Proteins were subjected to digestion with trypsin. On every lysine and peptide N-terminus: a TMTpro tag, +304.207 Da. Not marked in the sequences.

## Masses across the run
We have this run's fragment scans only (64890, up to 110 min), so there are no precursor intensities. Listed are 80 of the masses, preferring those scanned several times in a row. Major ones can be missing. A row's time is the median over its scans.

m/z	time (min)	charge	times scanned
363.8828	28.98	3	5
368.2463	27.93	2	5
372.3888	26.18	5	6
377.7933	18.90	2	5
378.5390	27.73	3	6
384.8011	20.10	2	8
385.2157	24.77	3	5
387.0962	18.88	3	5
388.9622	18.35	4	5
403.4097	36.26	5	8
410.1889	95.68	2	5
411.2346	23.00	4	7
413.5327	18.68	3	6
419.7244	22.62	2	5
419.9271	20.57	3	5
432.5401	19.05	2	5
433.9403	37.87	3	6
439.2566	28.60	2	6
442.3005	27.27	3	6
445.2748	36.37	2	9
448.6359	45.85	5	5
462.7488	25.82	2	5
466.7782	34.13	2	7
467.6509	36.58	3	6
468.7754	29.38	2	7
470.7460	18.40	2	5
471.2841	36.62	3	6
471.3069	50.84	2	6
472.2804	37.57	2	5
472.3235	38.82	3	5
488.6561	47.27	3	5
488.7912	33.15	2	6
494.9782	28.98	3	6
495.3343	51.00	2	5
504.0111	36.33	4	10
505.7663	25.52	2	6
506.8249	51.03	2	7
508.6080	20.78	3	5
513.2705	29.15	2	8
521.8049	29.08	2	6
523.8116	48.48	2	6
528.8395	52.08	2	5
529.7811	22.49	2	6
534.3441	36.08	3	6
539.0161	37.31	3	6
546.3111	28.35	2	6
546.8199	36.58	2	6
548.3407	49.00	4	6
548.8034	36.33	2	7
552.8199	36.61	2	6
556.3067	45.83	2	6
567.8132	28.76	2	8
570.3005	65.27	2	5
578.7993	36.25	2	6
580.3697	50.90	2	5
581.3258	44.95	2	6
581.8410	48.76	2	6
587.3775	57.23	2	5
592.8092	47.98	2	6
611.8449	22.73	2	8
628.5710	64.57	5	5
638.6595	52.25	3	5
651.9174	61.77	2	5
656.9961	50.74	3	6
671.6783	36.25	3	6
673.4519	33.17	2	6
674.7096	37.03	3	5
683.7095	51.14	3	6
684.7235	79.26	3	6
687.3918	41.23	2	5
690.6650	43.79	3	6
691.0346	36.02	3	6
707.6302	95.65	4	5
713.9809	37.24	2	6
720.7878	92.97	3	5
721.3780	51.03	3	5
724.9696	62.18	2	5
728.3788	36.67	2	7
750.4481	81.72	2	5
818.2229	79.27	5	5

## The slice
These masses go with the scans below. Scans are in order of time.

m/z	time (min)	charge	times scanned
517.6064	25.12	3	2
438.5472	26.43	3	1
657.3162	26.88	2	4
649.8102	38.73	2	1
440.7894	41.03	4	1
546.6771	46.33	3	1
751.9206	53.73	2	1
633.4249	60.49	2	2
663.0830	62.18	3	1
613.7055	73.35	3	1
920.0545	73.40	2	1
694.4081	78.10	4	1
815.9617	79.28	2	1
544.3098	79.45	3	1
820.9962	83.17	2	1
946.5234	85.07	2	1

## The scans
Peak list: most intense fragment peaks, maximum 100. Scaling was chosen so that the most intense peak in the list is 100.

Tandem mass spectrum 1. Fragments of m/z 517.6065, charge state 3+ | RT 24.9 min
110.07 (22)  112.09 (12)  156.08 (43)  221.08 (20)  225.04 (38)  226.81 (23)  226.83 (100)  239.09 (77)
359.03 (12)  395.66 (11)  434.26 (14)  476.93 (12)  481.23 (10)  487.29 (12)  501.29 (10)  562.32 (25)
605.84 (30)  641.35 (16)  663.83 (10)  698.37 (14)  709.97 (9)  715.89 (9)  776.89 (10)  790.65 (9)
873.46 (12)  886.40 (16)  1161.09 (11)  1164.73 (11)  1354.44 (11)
Fragment matches: y1 +H = 156.08, b1 +E = 434.26, b5 2+ = 605.84, b6 2+ +A = 641.35, b7 2+ +N = 698.37, imm. H = 110.07
Match: EKDNDANH, probable, 95%

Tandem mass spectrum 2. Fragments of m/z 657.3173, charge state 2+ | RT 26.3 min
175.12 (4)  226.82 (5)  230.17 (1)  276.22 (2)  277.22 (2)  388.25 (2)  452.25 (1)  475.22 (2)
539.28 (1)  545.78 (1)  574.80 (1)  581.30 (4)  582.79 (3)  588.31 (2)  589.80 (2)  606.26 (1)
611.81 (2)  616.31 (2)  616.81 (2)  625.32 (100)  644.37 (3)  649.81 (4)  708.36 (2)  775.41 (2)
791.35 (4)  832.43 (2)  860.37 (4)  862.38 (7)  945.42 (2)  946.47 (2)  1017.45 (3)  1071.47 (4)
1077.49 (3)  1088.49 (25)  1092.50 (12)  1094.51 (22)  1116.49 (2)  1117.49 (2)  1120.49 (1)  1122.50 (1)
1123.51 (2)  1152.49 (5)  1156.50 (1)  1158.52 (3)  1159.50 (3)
Fragment matches: y1 +R = 175.12, y4 +GNE = 475.22, y5 +M = 606.26, y7 +GQ = 791.35, y8 +A = 862.38, b1 +M[Oxidation] = 452.25, b4 +AGQ = 708.36, b4-CH4SO = 644.37, b5-CH4SO = 775.41, b6-CH4SO = 832.43, b7-CH4SO = 946.47, precursor-CH4SO 2+ = 625.32
Match: M[Oxidation]AGQMGNER, probable, 90%

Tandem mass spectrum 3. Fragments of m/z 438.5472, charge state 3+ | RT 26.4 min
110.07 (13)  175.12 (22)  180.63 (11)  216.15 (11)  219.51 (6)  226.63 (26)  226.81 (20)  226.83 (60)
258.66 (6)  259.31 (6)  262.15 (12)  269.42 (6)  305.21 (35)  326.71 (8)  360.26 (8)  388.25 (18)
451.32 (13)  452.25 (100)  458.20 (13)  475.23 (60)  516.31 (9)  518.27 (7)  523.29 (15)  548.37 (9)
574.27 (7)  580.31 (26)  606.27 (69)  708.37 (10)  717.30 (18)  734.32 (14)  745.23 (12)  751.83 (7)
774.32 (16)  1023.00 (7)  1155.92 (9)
Same neutral mass as scan 2, in a different charge state and at about the same time. The peaks in common include that scan's b1, b4, y1, y4 and y5.
Fragment matches: y1 +R = 175.12, y4 +GNE = 475.23, y5 +M = 606.27, y6 +Q = 734.32, b1 +M[Oxidation] = 452.25, b2 +A = 523.29, b3 +G = 580.31, b4 +Q = 708.37, y4-NH3 = 458.20, y6-NH3 = 717.30, y7-NH3 = 774.32, b3-CH4SO = 516.31, tag ion = 305.21
Match: M[Oxidation]AGQMGNER, confident, 99%

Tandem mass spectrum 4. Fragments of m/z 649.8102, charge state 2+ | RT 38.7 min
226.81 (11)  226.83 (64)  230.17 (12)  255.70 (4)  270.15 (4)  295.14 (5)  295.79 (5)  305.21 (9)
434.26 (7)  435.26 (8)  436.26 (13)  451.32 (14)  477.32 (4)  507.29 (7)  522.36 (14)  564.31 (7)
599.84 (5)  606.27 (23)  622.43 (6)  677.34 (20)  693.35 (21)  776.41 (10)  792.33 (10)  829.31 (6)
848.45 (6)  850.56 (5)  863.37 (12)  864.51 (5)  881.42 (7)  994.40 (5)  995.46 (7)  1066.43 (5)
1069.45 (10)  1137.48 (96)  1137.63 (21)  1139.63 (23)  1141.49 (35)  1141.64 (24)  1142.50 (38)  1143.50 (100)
Fragment matches: y5 = 606.27, y7 +GQ[Deamidated] = 792.33, y8 +A = 863.37, b1 +M = 436.26, b2 +A = 507.29, b3 +G = 564.31, b4 +Q[Deamidated] = 693.35, b6 +MG = 881.42, b7 +N = 995.46, tag ion = 305.21
Match: MAGQ[Deamidated]MGNER, confident, 99%

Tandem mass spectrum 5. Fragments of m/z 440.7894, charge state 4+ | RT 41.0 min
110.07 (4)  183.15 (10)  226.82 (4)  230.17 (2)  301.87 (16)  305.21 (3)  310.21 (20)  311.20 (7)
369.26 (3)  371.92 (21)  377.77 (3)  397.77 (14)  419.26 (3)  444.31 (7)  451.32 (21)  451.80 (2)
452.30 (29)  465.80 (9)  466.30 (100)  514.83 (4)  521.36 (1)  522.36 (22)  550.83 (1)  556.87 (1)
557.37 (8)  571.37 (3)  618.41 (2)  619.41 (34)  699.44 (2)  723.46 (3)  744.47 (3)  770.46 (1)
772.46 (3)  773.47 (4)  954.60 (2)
Fragment matches: y1 +K = 451.32, y2 +A = 522.36, y3 +P = 619.41, y3 2+ = 310.21, b1 2+ +K = 369.26, b2 2+ +G = 397.77, b3 2+ +H = 466.30, b3 3+ = 311.20, b4 2+ +P = 514.83, b5 2+ +I = 571.37, imm. H = 110.07, tag ion = 305.21
Match: KGHPIPAK, confident, 99%

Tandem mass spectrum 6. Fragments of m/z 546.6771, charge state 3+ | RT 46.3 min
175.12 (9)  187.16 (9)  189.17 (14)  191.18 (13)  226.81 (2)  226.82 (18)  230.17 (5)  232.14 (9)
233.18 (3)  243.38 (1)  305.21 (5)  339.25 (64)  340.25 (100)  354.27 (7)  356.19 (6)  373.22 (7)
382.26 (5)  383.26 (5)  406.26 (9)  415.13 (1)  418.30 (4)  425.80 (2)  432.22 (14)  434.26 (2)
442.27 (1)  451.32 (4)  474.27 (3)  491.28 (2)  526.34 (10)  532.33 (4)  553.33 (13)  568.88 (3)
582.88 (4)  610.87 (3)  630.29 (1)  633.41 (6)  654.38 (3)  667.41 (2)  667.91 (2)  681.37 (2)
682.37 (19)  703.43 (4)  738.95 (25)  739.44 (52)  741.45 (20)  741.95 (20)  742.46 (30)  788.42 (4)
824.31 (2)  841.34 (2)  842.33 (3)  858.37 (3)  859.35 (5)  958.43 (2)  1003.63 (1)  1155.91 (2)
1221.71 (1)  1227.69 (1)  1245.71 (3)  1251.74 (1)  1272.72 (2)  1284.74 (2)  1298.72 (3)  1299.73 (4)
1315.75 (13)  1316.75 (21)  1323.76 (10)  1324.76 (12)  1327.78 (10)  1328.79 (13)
Fragment matches: y1 +R = 175.12, y3 +PT = 373.22, y4 +T = 474.27, y7 +SNI = 788.42, y8 2+ +K = 610.87, b1 +I = 418.30, b2 2+ +K = 425.80, b4 2+ +SN = 526.34, b5 2+ +I = 582.88, b6 2+ +T = 633.41, y3-NH3 = 356.19, tag ion = 305.21
Match: IKSNITPTR, probable, 90%

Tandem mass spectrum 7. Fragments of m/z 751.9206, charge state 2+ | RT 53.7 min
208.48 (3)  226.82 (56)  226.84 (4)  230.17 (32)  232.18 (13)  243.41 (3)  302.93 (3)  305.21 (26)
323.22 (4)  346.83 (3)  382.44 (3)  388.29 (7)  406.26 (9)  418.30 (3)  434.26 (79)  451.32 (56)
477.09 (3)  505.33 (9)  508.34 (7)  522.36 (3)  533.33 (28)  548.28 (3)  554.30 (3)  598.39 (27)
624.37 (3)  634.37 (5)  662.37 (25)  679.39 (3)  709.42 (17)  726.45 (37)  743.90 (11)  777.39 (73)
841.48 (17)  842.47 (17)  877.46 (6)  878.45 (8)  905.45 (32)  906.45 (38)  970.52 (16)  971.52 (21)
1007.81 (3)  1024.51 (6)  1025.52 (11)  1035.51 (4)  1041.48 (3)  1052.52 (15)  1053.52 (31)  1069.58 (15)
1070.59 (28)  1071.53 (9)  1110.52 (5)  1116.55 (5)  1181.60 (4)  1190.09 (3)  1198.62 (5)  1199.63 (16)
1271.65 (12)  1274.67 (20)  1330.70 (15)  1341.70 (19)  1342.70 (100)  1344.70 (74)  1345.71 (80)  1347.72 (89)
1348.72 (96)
Fragment matches: y1 +K = 451.32, y2 +F = 598.39, y3 +Q = 726.45, y4 +D = 841.48, y5 +E = 970.52, y6 +V = 1069.58, b1 +E = 434.26, b2 +V = 533.33, b3 +E = 662.37, b4 +D = 777.39, b5 +Q = 905.45, b6 +F = 1052.52, y3-NH3 = 709.42, a1 = 406.26, a2 = 505.33, a3 = 634.37, a5 = 877.46, tag ion = 305.21, y4 13C = 842.47
Match: EVEDQFK, confident, 99%

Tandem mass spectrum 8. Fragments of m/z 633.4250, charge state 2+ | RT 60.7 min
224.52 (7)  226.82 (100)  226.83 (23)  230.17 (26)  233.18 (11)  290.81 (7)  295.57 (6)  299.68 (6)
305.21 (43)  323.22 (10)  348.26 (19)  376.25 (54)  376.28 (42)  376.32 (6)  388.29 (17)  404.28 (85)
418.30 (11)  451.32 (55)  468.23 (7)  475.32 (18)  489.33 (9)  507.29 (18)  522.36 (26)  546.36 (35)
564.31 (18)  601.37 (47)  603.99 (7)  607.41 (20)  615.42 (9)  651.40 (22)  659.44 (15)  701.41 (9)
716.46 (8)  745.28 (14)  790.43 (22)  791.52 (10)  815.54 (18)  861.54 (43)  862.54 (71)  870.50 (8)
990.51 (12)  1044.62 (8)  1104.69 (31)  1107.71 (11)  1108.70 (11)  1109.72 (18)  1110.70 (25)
Fragment matches: -
Match: not identified

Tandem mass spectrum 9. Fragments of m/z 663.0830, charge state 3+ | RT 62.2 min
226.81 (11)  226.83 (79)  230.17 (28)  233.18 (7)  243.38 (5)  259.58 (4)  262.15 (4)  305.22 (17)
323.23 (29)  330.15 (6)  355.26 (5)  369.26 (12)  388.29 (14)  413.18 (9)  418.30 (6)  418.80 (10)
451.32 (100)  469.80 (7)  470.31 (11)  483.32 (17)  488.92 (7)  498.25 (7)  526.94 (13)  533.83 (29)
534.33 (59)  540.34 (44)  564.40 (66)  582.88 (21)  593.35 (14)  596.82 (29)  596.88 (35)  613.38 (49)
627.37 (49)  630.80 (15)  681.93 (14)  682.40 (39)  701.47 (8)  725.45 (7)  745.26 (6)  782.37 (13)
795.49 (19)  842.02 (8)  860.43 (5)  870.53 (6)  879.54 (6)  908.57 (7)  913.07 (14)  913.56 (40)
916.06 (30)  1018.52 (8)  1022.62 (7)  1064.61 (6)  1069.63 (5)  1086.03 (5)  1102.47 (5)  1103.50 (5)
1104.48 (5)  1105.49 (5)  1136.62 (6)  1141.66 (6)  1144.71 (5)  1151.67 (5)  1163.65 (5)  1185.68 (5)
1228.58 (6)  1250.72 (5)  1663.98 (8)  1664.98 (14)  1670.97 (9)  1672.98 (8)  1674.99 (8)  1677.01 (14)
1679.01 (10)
Fragment matches: y1 +K = 451.32, y4 +GSS = 682.40, y5 +L = 795.49, y6 +I = 908.57, y7 +N = 1022.62, y8 +E = 1151.67, y9 +V = 1250.72, b1 2+ +K = 369.26, b2 2+ +V = 418.80, b3 2+ +E = 483.32, b4 2+ +N = 540.34, b5 2+ +I = 596.88, b7 2+ +LG = 681.93, b8 2+ +S = 725.45, tag ion = 305.22
Match: KVENILGSSK, confident, 99%

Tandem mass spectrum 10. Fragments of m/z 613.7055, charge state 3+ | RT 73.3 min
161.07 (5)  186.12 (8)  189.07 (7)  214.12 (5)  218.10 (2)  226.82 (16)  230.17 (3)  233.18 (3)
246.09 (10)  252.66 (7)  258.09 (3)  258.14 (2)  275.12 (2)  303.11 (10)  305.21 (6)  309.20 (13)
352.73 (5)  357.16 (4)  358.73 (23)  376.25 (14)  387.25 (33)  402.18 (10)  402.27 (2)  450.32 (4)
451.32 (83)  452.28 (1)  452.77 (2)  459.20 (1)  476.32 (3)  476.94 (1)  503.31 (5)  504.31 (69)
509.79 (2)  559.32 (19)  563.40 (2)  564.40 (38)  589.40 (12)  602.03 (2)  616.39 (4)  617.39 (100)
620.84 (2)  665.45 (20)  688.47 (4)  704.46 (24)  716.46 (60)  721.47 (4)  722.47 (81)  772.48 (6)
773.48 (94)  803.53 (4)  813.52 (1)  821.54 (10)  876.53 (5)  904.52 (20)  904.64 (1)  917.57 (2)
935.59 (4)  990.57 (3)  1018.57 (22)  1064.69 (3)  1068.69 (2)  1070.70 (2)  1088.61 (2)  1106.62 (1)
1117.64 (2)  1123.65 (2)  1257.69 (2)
Fragment matches: y1 +K = 451.32, y2 +L = 564.40, y3 +T = 665.45, y4 +G = 722.47, y5 +V = 821.54, y6 +N = 935.59, y8 +GM = 1123.65, b1 +A = 376.25, b2 +Q = 504.31, b3 +I = 617.39, b4 +V = 716.46, b5 +G = 773.48, b6 +M = 904.52, b7 +N = 1018.57, b8 +V = 1117.64, y4-H2O = 704.46, y4-H2O 2+ = 352.73, y5-H2O = 803.53, y5-H2O 2+ = 402.27, y6-H2O = 917.57, y8-NH3 = 1106.62, b10-H2O = 1257.69, a2 = 476.32, a3 = 589.40, a4 = 688.47, a6 = 876.53, a7 = 990.57, int(GM-CO) = 161.07, int(NV-CO) = 186.12, int(GM) = 189.07, int(NV) = 214.12, int(MN-CO) = 218.10, int(MN) = 246.09, int(VGT) = 258.14, int(GMN) = 303.11, int(VGMN) = 402.18, tag ion = 305.21
Match: AQIVGMNVGTLK, confident, 99%

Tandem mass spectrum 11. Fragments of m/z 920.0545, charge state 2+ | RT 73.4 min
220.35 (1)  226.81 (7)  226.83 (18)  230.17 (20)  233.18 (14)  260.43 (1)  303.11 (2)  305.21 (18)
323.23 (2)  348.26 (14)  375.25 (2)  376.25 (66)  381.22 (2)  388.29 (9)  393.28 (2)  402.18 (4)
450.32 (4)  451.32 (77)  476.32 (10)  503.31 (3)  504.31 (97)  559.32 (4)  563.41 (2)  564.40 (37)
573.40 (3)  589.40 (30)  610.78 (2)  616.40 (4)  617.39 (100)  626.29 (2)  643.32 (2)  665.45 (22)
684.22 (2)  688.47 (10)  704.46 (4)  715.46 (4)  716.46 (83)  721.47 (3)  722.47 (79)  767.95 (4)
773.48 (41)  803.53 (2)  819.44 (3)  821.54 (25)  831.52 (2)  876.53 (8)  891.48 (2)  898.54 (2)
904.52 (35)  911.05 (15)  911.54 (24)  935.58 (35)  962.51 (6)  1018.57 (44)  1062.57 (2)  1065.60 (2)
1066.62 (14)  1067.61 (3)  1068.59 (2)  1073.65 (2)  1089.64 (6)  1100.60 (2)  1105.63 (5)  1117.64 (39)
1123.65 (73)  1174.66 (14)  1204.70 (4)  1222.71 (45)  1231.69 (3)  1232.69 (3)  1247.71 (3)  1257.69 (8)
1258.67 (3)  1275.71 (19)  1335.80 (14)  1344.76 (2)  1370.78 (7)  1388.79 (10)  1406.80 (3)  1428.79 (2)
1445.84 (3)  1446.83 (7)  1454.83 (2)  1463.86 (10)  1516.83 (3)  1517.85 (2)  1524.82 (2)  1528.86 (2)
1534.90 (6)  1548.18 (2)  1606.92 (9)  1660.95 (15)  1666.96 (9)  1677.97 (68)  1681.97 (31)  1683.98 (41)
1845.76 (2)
The same neutral mass as scan 10, at another charge and at about the same time. The peaks in common include scan 10's b8, y1, y2, y3, y4, y5, y6 and y8.
Fragment matches: y1 +K = 451.32, y2 +L = 564.40, y3 +T = 665.45, y4 +G = 722.47, y5 +V = 821.54, y6 +N = 935.58, y7 +M = 1066.62, y8 +G = 1123.65, y9 +V = 1222.71, y10 +I = 1335.80, y11 +Q = 1463.86, b1 +A = 376.25, b2 +Q = 504.31, b3 +I = 617.39, b4 +V = 716.46, b5 +G = 773.48, b6 +M = 904.52, b7 +N = 1018.57, b8 +V = 1117.64, b9 +G = 1174.66, b10 +T = 1275.71, b11 +L = 1388.79, y4-H2O = 704.46, y5-H2O = 803.53, y8-H2O = 1105.63, y9-H2O = 1204.70, y11-H2O = 1445.84, y11-NH3 = 1446.83, b8-NH3 = 1100.60, b10-H2O = 1257.69, b10-NH3 = 1258.67, b11-H2O = 1370.78, a1 = 348.26, a2 = 476.32, a3 = 589.40, a4 = 688.47, a6 = 876.53, a8 = 1089.64, a10 = 1247.71, precursor-H2O 2+ = 911.05, precursor-NH3 2+ = 911.54, int(GMN) = 303.11, int(VGMN) = 402.18, tag ion = 305.21
Match: AQIVGMNVGTLK, confident, 99%

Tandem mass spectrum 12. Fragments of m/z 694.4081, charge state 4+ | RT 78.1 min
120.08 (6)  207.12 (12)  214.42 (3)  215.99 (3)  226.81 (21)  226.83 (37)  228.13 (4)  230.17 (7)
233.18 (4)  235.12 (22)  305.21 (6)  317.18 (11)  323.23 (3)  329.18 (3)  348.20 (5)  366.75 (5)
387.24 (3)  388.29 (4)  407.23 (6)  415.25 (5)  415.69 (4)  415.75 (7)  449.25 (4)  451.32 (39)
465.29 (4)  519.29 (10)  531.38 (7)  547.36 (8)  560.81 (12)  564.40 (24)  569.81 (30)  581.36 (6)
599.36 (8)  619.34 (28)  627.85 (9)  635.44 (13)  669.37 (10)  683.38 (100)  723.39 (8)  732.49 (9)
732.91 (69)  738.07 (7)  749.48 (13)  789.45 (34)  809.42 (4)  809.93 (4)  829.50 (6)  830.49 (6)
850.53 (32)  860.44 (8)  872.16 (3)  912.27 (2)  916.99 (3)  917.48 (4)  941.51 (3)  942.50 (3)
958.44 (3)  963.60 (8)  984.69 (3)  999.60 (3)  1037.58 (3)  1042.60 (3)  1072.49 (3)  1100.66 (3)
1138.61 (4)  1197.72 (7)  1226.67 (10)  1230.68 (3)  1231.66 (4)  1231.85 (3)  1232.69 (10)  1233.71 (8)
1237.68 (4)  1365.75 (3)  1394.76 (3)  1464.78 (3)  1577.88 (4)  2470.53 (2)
Fragment matches: y1 +K = 451.32, y2 +I = 564.40, y3 +A = 635.44, y4 +N = 749.48, y5 +T = 850.53, y6 +I = 963.60, y7 +H = 1100.66, y8 +P = 1197.72, y8 2+ = 599.36, b3 2+ +RGD = 317.18, b7 = 1037.58, b7 2+ = 519.29, b8 +T = 1138.61, b8 2+ = 569.81, b9 +V = 1237.68, b9 2+ = 619.34, b10 +Q = 1365.75, b10 2+ = 683.38, b11 +V = 1464.78, b11 2+ = 732.91, b12 +I = 1577.88, b12 2+ = 789.45, b8-H2O 2+ = 560.81, int(PH-CO) = 207.12, int(VQ) = 228.13, int(PH) = 235.12, int(TVQ) = 329.18, int(IPH) = 348.20, int(PHIT) = 449.25, tag ion = 305.21
Match: RGDYLGATVQVIPHITNAIK, confident, 99%

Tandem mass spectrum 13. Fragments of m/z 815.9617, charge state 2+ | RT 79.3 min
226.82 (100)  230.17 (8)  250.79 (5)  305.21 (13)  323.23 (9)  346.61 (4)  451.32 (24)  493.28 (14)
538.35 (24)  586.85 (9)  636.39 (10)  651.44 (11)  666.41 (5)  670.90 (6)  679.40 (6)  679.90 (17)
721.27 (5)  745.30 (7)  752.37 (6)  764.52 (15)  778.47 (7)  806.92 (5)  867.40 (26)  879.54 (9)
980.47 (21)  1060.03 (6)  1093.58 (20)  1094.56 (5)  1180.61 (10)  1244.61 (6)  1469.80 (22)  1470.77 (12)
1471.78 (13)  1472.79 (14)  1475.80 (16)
Fragment matches: y1 +K = 451.32, y2 +S = 538.35, y3 +L = 651.44, y4 +L = 764.52, y5 +D = 879.54, b2 +GM = 493.28, b4 +MQ = 752.37, b5 +D = 867.40, b7 +LL = 1093.58, b8 +S = 1180.61, tag ion = 305.21
Match: GMMQDLLSK, confident, 99%

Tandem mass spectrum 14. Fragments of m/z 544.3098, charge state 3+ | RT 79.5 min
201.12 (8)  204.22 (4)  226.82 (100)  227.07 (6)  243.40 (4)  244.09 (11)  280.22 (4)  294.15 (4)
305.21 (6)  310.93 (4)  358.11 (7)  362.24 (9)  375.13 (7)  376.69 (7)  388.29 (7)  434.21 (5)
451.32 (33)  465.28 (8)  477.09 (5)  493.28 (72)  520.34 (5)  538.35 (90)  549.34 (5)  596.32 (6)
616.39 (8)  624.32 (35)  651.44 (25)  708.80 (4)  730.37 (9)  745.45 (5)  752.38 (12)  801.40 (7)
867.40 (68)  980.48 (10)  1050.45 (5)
Same neutral mass as scan 13, in a different charge state and at about the same time. The peaks in common include that scan's b2, b4, b5, y1, y2 and y3.
Fragment matches: y1 +K = 451.32, y2 +S = 538.35, y3 +L = 651.44, b1 +G = 362.24, b2 +M = 493.28, b3 +M = 624.32, b4 +Q = 752.38, b5 +D = 867.40, b6 +L = 980.48, y2-H2O = 520.34, a2 = 465.28, a3 = 596.32, int(LS) = 201.12, int(QD) = 244.09, int(MQD) = 375.13, tag ion = 305.21
Match: GMMQDLLSK, confident, 99%

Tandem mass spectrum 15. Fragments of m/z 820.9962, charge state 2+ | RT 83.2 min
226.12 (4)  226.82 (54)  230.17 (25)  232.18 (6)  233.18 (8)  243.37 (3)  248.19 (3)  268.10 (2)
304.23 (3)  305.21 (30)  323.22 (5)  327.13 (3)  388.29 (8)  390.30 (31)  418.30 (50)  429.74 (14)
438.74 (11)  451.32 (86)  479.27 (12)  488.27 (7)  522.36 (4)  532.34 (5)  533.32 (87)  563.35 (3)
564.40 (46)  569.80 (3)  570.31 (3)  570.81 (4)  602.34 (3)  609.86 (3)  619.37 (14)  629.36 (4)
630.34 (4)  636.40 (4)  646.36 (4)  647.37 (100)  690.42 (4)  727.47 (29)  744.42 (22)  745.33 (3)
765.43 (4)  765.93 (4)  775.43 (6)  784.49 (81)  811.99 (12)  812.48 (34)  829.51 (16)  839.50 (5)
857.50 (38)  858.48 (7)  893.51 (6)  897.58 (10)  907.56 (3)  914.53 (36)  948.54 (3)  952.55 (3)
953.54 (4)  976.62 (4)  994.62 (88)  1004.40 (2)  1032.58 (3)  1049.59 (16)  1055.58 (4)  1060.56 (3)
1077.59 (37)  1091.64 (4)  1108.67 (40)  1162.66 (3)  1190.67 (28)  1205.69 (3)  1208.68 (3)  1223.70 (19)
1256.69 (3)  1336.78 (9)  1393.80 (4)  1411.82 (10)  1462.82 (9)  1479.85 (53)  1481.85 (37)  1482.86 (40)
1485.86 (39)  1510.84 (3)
Fragment matches: y1 +K = 451.32, y2 +L = 564.40, y3 +Y = 727.47, y4 +G = 784.49, y5 +L = 897.58, y6 +P = 994.62, y7 +N = 1108.67, y8 +D = 1223.70, b1 +I = 418.30, b2 +D = 533.32, b3 +N = 647.37, b4 +P = 744.42, b5 +L = 857.50, b6 +G = 914.53, b7 +Y = 1077.59, b8 +L = 1190.67, y7-NH3 = 1091.64, y8-H2O = 1205.69, b3-H2O = 629.36, b3-NH3 = 630.34, b7-NH3 = 1060.56, a1 = 390.30, a3 = 619.37, a5 = 829.51, a7 = 1049.59, precursor-H2O 2+ = 811.99, precursor-NH3 2+ = 812.48, int(DNP) = 327.13, tag ion = 305.21
Match: IDNPLGYLK, confident, 99%

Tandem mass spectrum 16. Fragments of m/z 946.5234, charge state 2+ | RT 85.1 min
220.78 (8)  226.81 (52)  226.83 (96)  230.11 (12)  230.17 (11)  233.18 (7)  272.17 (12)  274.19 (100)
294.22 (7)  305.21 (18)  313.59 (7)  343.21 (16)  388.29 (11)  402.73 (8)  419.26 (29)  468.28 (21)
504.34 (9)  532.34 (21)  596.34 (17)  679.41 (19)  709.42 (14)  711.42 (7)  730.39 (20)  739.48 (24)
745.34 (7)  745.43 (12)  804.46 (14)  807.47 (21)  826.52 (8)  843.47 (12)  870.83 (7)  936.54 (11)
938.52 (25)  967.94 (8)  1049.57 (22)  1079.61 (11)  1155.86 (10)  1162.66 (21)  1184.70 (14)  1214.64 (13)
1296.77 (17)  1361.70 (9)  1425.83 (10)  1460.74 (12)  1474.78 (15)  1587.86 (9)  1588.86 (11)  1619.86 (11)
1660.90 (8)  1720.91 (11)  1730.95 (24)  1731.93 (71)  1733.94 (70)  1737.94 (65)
Fragment matches: y2 +VR = 274.19, y6 = 730.39, y7 +I = 843.47, b1 +N = 419.26, b2 +L = 532.34, b3 +F = 679.41, b4 +Q = 807.47, b6 +QN = 1049.57, b7 +I = 1162.66, a2 = 504.34, tag ion = 305.21
Match: NLFQQNIPLMDVR, confident, 99%

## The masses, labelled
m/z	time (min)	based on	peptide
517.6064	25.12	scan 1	EKDNDANH
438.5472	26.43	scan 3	M[Oxidation]AGQMGNER
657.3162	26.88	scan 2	M[Oxidation]AGQMGNER
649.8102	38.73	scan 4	MAGQ[Deamidated]MGNER
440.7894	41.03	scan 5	KGHPIPAK
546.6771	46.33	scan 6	IKSNITPTR
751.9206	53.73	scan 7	EVEDQFK
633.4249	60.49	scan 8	unassigned
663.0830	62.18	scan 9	KVENILGSSK
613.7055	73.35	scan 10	AQIVGMNVGTLK
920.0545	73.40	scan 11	AQIVGMNVGTLK
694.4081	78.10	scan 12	RGDYLGATVQVIPHITNAIK
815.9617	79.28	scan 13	GMMQDLLSK
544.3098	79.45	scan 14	GMMQDLLSK
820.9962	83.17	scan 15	IDNPLGYLK
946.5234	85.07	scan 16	NLFQQNIPLMDVR